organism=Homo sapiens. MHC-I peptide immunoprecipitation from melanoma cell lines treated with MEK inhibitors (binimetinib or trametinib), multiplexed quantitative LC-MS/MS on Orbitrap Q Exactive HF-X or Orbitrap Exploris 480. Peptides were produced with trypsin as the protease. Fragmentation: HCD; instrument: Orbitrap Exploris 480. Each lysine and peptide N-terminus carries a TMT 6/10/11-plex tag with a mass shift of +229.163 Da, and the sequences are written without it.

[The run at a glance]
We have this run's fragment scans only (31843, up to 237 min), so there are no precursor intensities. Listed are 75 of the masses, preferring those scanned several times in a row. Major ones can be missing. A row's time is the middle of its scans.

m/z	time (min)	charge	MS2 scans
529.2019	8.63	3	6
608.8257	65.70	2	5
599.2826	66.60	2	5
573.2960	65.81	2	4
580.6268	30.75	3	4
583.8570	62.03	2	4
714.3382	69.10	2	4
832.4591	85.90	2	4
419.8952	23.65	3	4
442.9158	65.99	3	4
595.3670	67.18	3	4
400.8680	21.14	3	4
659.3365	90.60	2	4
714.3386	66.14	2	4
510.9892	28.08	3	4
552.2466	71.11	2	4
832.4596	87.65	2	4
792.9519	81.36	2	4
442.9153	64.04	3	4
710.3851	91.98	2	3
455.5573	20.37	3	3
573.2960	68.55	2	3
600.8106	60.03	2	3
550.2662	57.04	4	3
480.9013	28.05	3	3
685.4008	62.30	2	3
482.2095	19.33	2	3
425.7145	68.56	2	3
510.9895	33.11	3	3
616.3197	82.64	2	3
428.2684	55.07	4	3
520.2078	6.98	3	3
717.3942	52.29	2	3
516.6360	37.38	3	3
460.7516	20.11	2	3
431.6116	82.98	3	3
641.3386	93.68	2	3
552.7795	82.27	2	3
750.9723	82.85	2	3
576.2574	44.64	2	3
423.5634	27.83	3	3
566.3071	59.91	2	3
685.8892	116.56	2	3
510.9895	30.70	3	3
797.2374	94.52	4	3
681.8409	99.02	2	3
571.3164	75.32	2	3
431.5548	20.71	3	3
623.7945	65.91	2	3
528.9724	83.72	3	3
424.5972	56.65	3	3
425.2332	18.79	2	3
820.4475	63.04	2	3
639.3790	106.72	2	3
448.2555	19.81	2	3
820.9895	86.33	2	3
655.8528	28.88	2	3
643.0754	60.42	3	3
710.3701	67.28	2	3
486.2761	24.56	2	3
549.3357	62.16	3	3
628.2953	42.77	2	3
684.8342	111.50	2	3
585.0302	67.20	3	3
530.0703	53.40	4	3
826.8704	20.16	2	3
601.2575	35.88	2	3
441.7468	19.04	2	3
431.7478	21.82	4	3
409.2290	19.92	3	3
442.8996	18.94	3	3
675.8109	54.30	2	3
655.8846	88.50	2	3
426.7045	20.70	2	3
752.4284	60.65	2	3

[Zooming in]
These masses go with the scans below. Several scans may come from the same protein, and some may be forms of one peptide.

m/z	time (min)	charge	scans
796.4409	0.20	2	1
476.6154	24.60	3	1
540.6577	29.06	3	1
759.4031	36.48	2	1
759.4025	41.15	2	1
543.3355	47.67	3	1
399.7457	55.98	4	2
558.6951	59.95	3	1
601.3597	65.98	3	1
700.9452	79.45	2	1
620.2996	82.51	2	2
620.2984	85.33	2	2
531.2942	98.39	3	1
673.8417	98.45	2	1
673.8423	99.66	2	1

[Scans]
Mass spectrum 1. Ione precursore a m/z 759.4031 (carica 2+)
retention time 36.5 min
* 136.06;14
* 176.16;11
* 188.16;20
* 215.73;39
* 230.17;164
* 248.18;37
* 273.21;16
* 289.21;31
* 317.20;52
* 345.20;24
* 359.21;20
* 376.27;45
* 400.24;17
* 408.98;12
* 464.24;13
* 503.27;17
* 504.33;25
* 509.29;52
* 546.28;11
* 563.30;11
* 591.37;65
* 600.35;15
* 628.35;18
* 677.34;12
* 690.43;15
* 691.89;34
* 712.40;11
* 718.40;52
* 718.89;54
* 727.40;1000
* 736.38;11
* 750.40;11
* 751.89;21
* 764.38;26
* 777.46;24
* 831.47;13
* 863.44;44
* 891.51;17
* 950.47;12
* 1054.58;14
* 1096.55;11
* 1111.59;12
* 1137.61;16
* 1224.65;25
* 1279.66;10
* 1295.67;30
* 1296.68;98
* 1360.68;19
Peak labels:
  376.27 y1
  504.33 y2
  591.37 y3
  690.43 y4
  777.46 y5
  891.51 y6
  1054.58 y7
  317.20 b1
  464.24 b2
  1137.61 y8-CH4SO
  400.24 b2-CH4SO
  563.30 b3-CH4SO
  677.34 b4-CH4SO
  764.38 b5-CH4SO
  863.44 b6-CH4SO
  950.47 b7-CH4SO
  289.21 a1
  727.40 parent-CH4SO++
  750.40 parent-H2O++
  230.17 tag ion
Possible identities:
1) SM[Oxidation]YNSVSQK: probable

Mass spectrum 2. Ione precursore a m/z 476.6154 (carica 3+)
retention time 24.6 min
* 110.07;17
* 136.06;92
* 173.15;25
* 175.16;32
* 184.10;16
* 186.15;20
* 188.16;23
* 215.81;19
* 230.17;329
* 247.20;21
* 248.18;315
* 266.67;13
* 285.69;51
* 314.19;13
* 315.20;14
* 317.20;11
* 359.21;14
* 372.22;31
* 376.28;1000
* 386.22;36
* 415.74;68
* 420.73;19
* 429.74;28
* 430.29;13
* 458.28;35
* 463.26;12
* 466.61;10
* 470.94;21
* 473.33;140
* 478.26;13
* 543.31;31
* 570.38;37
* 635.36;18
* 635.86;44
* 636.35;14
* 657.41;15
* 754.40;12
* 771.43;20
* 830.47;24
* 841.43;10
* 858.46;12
Peak labels:
  376.28 y1
  473.33 y2
  570.38 y3
  285.69 y3++
  657.41 y4
  771.43 b4
  386.22 b4++
  858.46 b5
  429.74 b5++
  478.26 b6++
  754.40 b4-NH3
  841.43 b5-NH3
  420.73 b5-H2O++
  830.47 a5
  470.94 parent-NH3+++
  110.07 H immonium
  230.17 tag ion
Possible identities:
1) QYLHSPPK: outside chance

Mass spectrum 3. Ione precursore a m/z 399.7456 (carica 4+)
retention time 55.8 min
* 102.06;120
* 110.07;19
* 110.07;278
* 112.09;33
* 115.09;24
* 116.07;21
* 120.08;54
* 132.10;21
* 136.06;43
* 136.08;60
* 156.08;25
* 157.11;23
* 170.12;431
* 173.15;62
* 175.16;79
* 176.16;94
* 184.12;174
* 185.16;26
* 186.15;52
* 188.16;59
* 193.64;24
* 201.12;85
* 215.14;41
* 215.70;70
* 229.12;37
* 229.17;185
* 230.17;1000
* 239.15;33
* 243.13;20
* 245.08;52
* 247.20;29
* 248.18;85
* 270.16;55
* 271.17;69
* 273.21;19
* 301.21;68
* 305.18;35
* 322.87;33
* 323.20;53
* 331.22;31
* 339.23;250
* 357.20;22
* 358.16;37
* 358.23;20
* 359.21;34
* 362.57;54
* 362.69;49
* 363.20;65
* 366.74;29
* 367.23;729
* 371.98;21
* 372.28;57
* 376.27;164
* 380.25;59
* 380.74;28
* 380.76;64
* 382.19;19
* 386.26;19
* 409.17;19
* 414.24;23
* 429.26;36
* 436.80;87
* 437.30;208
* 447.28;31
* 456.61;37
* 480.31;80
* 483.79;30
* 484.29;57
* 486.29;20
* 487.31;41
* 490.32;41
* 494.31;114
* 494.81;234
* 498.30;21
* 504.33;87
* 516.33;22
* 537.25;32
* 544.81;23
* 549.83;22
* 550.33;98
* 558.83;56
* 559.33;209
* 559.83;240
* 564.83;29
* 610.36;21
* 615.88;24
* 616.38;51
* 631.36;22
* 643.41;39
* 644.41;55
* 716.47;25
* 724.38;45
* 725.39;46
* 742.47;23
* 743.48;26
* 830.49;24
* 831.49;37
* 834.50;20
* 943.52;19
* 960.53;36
Peak labels:
  376.27 y1
  504.33 y2
  380.25 y4++
  436.80 y5++
  494.31 y6++
  558.83 y7++
  367.23 b1
  184.12 b1++
  480.31 b2
  305.18 b3++
  724.38 b4
  362.69 b4++
  487.31 y2-NH3
  643.41 y3-NH3
  742.47 y4-NH3
  549.83 y7-H2O++
  339.23 a1
  358.16 int. LED
  102.06 E immonium
  110.07 H immonium
  112.09 R-NH3 immonium
  230.17 tag ion
Possible identities:
1) HLEDIVRQK: secure

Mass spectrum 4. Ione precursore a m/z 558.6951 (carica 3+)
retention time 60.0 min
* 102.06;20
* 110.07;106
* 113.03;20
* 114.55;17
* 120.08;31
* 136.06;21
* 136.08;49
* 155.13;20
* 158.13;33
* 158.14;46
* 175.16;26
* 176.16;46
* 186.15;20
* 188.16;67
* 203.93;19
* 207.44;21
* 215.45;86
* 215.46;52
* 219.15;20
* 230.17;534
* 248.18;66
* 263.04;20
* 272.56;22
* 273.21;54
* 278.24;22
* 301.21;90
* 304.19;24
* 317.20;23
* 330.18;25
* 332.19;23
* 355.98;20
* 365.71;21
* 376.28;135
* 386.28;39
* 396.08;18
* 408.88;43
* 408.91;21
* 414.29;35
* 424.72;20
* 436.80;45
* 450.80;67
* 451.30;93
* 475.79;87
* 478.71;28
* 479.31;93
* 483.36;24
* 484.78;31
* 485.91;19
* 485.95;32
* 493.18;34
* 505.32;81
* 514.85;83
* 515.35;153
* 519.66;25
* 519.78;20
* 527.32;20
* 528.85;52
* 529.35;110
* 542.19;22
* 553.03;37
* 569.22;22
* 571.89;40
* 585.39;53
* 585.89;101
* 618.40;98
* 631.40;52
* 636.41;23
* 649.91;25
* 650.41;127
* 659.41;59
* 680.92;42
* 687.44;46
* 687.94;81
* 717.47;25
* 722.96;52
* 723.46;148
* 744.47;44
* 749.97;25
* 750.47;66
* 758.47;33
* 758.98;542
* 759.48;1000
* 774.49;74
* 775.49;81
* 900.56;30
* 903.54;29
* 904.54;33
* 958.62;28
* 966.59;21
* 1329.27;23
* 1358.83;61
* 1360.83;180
Peak labels:
  376.28 y1
  505.32 y2
  618.40 y3
  717.47 y4
  774.49 y5
  903.54 y6
  687.44 y8++
  301.21 b1
  414.29 b2
  386.28 b3++
  450.80 b4++
  479.31 b5++
  528.85 b6++
  585.39 b7++
  649.91 b8++
  273.21 a1
  553.03 parent-NH3+++
  102.06 E immonium
  230.17 tag ion
Possible identities:
1) ALKEGVLEK: secure

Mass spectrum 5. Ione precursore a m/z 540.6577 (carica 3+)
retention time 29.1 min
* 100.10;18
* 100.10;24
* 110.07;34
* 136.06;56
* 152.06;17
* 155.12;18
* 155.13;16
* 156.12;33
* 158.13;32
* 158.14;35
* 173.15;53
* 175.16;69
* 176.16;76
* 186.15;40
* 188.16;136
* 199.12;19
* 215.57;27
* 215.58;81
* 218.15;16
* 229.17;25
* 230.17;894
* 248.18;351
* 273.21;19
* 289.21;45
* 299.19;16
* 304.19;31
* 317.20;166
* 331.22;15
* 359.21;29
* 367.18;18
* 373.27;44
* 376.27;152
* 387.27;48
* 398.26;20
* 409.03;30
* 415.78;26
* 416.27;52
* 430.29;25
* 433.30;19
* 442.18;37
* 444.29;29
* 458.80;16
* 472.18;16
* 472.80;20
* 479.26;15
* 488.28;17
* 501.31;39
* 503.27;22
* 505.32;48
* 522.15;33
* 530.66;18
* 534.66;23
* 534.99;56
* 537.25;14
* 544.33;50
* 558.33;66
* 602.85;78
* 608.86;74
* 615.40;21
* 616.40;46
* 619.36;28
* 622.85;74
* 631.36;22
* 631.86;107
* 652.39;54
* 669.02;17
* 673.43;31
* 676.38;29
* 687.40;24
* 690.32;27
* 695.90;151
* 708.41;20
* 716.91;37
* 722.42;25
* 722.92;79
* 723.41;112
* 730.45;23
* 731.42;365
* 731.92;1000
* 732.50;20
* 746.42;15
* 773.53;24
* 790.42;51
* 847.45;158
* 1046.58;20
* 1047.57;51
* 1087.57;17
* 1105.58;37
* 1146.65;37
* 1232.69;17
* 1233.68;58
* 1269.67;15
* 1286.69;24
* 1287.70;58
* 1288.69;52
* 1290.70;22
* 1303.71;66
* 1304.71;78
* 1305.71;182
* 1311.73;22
Peak labels:
  376.27 y1
  505.32 y2
  619.36 y3
  676.38 y4
  790.42 y6
  847.45 y7
  602.85 y8++
  652.39 y9++
  317.20 b1
  416.27 b2
  773.53 b3
  387.27 b3++
  415.78 b4++
  444.29 b5++
  472.80 b6++
  501.31 b7++
  558.33 b8++
  622.85 b9++
  398.26 b2-H2O
  289.21 a1
  534.66 parent-H2O+++
  534.99 parent-NH3+++
  230.17 tag ion
Possible identities:
1) SVKGGGGNEK: secure

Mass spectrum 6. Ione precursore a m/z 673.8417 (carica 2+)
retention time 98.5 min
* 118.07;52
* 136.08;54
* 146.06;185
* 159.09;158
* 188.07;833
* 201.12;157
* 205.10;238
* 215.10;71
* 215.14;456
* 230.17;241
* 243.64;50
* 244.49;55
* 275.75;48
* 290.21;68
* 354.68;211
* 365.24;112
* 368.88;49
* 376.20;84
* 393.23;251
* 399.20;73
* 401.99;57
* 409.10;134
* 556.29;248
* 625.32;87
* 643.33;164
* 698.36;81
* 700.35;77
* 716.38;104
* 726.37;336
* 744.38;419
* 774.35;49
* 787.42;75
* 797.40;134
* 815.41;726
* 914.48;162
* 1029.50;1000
Peak labels:
  205.10 y1
  393.23 b1
  556.29 b2
  643.33 b3
  744.38 b4
  815.41 b5
  914.48 b6
  1029.50 b7
  625.32 b3-H2O
  726.37 b4-H2O
  797.40 b5-H2O
  365.24 a1
  716.38 a4
  787.42 a5
  215.10 int. VD
  136.08 Y immonium
  159.09 W immonium
  230.17 tag ion
Possible identities:
1) YYSTAVDIW: secure

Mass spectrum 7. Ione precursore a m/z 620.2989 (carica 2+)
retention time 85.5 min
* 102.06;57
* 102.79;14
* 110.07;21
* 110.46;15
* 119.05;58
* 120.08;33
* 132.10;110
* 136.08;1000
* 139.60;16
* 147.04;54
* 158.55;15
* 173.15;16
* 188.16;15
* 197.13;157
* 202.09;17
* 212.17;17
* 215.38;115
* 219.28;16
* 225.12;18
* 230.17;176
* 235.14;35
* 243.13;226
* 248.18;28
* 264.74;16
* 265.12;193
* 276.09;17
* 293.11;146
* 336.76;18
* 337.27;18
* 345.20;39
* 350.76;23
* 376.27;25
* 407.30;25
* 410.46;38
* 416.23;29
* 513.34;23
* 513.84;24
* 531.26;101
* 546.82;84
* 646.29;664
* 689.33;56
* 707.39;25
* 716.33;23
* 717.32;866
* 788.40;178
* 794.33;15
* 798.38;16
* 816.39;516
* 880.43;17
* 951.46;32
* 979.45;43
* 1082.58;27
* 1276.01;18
Peak labels:
  132.10 y1
  345.20 b1
  416.23 b2
  531.26 b3
  646.29 b4
  717.32 b5
  816.39 b6
  979.45 b7
  243.13 y2-H2O
  798.38 b6-H2O
  689.33 a5
  788.40 a6
  951.46 a7
  265.12 int. YE-CO
  293.11 int. YE
  102.06 E immonium
  136.08 Y immonium
  230.17 tag ion
Possible identities:
1) DADDAVYEL: secure

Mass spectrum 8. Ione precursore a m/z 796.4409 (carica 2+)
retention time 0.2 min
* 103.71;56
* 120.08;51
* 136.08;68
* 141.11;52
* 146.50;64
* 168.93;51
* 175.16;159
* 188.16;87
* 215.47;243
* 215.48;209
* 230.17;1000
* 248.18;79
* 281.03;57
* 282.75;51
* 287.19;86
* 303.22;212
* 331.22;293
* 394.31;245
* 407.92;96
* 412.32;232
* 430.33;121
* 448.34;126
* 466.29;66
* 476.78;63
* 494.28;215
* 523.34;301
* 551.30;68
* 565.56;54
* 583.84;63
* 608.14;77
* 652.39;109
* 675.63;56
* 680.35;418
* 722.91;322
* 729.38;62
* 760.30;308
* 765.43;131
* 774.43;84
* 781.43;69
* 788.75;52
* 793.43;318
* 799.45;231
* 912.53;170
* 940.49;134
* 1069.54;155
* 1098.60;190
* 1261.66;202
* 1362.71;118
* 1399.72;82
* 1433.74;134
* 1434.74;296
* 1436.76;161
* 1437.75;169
Peak labels:
  523.34 y2
  652.39 y3
  799.45 y4
  912.53 y5
  1098.60 y7
  1261.66 y8
  331.22 b1
  494.28 b2
  551.30 b3
  680.35 b4
  793.43 b5
  940.49 b6
  1069.54 b7
  303.22 a1
  466.29 a2
  765.43 a5
  120.08 F immonium
  136.08 Y immonium
  230.17 tag ion
Possible identities:
1) TYGEIFEKF: secure

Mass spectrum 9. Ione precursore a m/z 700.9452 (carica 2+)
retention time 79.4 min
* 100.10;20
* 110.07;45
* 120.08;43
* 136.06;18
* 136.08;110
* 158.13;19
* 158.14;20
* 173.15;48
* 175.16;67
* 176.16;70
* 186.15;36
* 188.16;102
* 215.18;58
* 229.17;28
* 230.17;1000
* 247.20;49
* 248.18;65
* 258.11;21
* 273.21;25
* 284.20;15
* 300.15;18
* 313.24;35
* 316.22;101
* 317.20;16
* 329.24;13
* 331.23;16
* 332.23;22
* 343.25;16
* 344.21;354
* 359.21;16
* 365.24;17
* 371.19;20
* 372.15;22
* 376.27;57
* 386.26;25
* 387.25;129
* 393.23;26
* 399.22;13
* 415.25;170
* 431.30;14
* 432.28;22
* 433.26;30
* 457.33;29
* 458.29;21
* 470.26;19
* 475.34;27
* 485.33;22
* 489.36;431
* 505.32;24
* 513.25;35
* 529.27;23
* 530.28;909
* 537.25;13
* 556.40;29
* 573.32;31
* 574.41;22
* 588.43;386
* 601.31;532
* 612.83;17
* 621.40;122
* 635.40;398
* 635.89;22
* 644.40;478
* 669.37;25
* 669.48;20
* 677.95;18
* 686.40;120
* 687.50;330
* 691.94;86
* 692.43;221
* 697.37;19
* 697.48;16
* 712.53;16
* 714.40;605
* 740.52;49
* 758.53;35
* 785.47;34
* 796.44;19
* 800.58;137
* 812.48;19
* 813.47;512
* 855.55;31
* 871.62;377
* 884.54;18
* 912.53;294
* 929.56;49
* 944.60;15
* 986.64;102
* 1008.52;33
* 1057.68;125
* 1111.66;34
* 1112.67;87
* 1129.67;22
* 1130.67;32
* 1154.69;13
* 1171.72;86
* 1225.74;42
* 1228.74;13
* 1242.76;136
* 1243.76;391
Peak labels:
  376.27 y1
  489.36 y2
  588.43 y3
  687.50 y4
  758.53 y5
  343.25 b1
  714.40 b5
  813.47 b6
  912.53 b7
  669.48 y4-H2O
  855.55 y6-H2O
  697.37 b5-NH3
  796.44 b6-NH3
  686.40 a5
  785.47 a6
  884.54 a7
  691.94 parent-H2O++
  692.43 parent-NH3++
  372.15 int. QGDA
  230.17 tag ion
Possible identities:
1) LQGDAVVLK: favoured

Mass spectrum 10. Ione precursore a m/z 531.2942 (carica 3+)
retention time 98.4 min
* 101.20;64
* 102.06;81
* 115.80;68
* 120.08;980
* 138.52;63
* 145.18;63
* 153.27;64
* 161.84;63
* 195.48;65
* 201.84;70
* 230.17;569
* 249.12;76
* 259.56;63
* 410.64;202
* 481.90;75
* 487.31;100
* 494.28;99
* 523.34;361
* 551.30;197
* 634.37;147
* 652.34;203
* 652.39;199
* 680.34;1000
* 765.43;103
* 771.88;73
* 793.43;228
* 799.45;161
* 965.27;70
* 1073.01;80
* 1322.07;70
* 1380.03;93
Same neutral mass as scan 8, in a different charge state, but 98 min later. Shared peaks include that scan's b2, b3, b4, b5, y2, y3 and y4.
Peak labels:
  523.34 y2
  652.39 y3
  799.45 y4
  494.28 b2
  551.30 b3
  680.34 b4
  793.43 b5
  634.37 y3-H2O
  652.34 a4
  765.43 a5
  487.31 int. EK
  102.06 E immonium
  120.08 F immonium
  230.17 tag ion
Possible identities:
1) TYGEIFEKF: secure

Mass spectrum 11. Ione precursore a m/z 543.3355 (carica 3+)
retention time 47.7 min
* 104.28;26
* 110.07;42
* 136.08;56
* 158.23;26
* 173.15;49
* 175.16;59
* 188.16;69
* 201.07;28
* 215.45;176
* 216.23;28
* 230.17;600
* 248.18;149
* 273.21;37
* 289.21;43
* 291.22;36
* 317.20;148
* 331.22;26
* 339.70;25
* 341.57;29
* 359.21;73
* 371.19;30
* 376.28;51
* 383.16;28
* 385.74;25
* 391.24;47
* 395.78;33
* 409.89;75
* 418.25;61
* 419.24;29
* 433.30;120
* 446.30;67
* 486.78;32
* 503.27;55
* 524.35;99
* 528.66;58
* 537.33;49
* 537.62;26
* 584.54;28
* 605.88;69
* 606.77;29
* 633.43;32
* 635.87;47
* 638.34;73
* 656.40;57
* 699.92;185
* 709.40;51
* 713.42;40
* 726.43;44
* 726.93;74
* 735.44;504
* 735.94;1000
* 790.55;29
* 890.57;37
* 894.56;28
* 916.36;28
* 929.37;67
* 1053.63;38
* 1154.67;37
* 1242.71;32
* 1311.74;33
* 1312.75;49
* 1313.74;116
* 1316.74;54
Peak labels:
  376.28 y1
  433.30 y2
  790.55 y3
  395.78 y3++
  446.30 y4++
  524.35 y6++
  605.88 y7++
  656.40 y8++
  317.20 b1
  418.25 b2
  638.34 b4
  289.21 a1
  537.33 parent-H2O+++
  136.08 Y immonium
  230.17 tag ion
Possible identities:
1) STYGVTKGK: secure

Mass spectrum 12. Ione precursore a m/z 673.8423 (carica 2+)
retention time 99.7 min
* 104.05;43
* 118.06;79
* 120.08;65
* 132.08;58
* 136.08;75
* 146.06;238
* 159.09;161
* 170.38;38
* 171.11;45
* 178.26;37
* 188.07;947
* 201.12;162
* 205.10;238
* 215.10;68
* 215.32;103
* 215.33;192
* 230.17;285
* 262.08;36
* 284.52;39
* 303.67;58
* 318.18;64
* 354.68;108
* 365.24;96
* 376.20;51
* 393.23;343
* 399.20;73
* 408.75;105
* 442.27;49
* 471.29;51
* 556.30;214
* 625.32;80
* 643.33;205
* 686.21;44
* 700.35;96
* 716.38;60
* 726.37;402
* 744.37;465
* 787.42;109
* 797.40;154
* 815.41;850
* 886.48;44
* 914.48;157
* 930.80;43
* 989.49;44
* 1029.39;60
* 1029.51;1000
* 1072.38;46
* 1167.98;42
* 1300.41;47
The same precursor as scan 6. Recurring here: that scan's b1, b2, b3, b4, b5, b6, b7 and y1.
Peak labels:
  205.10 y1
  318.18 y2
  393.23 b1
  556.30 b2
  643.33 b3
  744.37 b4
  815.41 b5
  914.48 b6
  1029.51 b7
  625.32 b3-H2O
  726.37 b4-H2O
  797.40 b5-H2O
  365.24 a1
  716.38 a4
  787.42 a5
  886.48 a6
  171.11 int. AV
  215.10 int. VD
  136.08 Y immonium
  159.09 W immonium
  230.17 tag ion
Possible identities:
1) YYSTAVDIW: secure

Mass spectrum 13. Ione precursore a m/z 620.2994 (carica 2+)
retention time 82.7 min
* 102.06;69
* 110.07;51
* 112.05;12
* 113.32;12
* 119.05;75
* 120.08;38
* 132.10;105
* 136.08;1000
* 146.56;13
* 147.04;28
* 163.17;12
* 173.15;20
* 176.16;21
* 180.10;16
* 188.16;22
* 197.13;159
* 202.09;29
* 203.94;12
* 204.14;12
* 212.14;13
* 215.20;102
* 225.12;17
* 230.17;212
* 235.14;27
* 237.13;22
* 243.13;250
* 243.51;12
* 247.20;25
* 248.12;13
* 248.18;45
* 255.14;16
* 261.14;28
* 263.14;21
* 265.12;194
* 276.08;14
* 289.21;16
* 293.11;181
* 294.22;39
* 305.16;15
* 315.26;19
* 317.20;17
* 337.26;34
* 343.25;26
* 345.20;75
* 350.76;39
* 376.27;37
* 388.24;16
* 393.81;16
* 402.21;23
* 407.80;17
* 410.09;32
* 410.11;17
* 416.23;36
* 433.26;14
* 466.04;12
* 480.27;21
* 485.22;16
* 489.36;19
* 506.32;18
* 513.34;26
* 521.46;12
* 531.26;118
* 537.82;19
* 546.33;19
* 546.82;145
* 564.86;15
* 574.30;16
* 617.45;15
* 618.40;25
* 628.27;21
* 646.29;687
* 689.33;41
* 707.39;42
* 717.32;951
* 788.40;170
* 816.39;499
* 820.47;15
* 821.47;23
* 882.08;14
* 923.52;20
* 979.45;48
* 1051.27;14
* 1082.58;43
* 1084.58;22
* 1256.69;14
The same precursor as scan 7, but 3 min earlier. Shared peaks include that scan's b1, b2, b3, b4, b5, b6, b7 and y1.
Peak labels:
  132.10 y1
  261.14 y2
  345.20 b1
  416.23 b2
  531.26 b3
  646.29 b4
  717.32 b5
  816.39 b6
  979.45 b7
  243.13 y2-H2O
  628.27 b4-H2O
  317.20 a1
  388.24 a2
  689.33 a5
  788.40 a6
  235.14 int. VY-CO
  263.14 int. VY
  265.12 int. YE-CO
  293.11 int. YE
  102.06 E immonium
  136.08 Y immonium
  230.17 tag ion
Possible identities:
1) DADDAVYEL: secure

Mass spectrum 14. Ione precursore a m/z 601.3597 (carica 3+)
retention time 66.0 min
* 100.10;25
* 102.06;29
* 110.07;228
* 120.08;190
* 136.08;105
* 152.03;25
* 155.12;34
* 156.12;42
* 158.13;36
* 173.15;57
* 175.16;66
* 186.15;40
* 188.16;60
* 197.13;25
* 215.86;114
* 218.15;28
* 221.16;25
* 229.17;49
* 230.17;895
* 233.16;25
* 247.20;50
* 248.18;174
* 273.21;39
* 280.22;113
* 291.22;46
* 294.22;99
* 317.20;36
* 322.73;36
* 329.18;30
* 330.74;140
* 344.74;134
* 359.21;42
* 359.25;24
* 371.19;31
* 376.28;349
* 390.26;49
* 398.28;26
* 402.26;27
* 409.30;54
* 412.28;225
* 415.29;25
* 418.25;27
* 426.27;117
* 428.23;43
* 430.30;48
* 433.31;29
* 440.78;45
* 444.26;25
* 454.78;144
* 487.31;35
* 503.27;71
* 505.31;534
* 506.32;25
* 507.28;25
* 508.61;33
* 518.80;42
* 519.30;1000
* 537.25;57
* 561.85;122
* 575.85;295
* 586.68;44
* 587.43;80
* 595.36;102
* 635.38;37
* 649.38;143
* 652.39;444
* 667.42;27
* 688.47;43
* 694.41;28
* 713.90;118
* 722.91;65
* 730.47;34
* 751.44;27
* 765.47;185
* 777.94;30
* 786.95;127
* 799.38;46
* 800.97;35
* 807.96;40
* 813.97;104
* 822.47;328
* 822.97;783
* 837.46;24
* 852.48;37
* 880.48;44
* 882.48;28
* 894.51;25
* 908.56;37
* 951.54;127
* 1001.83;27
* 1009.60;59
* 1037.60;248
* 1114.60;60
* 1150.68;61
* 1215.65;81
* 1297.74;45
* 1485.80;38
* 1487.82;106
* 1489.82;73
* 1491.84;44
Peak labels:
  376.28 y1
  652.39 y3
  765.47 y4
  894.51 y5
  951.54 y6
  1114.60 y7
  1215.65 y8
  587.43 b1
  294.22 b1++
  688.47 b2
  344.74 b2++
  426.27 b3++
  908.56 b4
  454.78 b4++
  1037.60 b5
  519.30 b5++
  1150.68 b6
  575.85 b6++
  649.38 b7++
  713.90 b8++
  359.25 y1-NH3
  487.31 y2-H2O
  1009.60 a5
  595.36 parent-H2O+++
  102.06 E immonium
  120.08 F immonium
  136.08 Y immonium
  230.17 tag ion
Possible identities:
1) KTYGEIFEK: secure

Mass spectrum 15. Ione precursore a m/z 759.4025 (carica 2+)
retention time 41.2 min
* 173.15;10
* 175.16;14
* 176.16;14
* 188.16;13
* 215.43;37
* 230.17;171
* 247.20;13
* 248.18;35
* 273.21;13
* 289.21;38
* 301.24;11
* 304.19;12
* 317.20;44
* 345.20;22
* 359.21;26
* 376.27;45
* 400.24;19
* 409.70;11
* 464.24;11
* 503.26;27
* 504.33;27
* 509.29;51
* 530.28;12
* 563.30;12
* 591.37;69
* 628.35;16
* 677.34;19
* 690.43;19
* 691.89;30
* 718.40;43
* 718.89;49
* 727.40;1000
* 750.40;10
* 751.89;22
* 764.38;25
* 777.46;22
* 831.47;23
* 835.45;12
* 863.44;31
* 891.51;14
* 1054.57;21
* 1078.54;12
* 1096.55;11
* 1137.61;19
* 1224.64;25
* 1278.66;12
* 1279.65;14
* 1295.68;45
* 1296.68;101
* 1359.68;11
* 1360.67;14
Same precursor as scan 1, but 5 min later. Shared peaks include that scan's b2, y1, y2, y3, y4, y5, y6 and y7.
Peak labels:
  376.27 y1
  504.33 y2
  591.37 y3
  690.43 y4
  777.46 y5
  891.51 y6
  1054.57 y7
  317.20 b1
  464.24 b2
  1137.61 y8-CH4SO
  400.24 b2-CH4SO
  563.30 b3-CH4SO
  677.34 b4-CH4SO
  764.38 b5-CH4SO
  863.44 b6-CH4SO
  1078.54 b8-CH4SO
  289.21 a1
  727.40 parent-CH4SO++
  750.40 parent-H2O++
  230.17 tag ion
Possible identities:
1) SM[Oxidation]YNSVSQK: probable

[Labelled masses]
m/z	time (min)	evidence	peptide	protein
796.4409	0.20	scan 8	TYGEIFEKF	NDUFC2
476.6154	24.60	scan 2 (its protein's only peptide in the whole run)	QYLHSPPK (only a guess)	SHC2, if the peptide is right (rests on one peptide)
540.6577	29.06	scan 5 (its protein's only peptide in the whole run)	SVKGGGGNEK	DDX46 (rests on one peptide)
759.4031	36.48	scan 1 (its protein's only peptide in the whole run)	SM[Oxidation]YNSVSQK	CMTR1 (rests on one peptide)
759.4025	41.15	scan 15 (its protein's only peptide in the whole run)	SM[Oxidation]YNSVSQK	CMTR1 (rests on one peptide)
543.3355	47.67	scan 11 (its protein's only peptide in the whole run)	STYGVTKGK	HNRNPUL2 (rests on one peptide)
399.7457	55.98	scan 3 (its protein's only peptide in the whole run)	HLEDIVRQK	TRIP12 (rests on one peptide)
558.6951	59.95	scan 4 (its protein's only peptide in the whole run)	ALKEGVLEK	PHLDA1 (rests on one peptide)
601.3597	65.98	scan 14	KTYGEIFEK	NDUFC2
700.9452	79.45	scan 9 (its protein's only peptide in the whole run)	LQGDAVVLK (uncertain)	IGSF8, if the peptide is right (rests on one peptide)
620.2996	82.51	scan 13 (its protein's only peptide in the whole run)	DADDAVYEL	SRSF5 (or a close relative) (rests on one peptide)
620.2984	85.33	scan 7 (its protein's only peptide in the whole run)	DADDAVYEL	SRSF5 (or a close relative) (rests on one peptide)
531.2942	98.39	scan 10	TYGEIFEKF	NDUFC2
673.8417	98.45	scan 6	YYSTAVDIW	CDK2
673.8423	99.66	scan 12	YYSTAVDIW	CDK2

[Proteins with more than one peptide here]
- Scans 8, 10 and 14: 2 peptides of NADH dehydrogenase [ubiquinone] 1 subunit C2 (NDUFC2, O95298). These scans cover residues 106-115 of its 119 residues.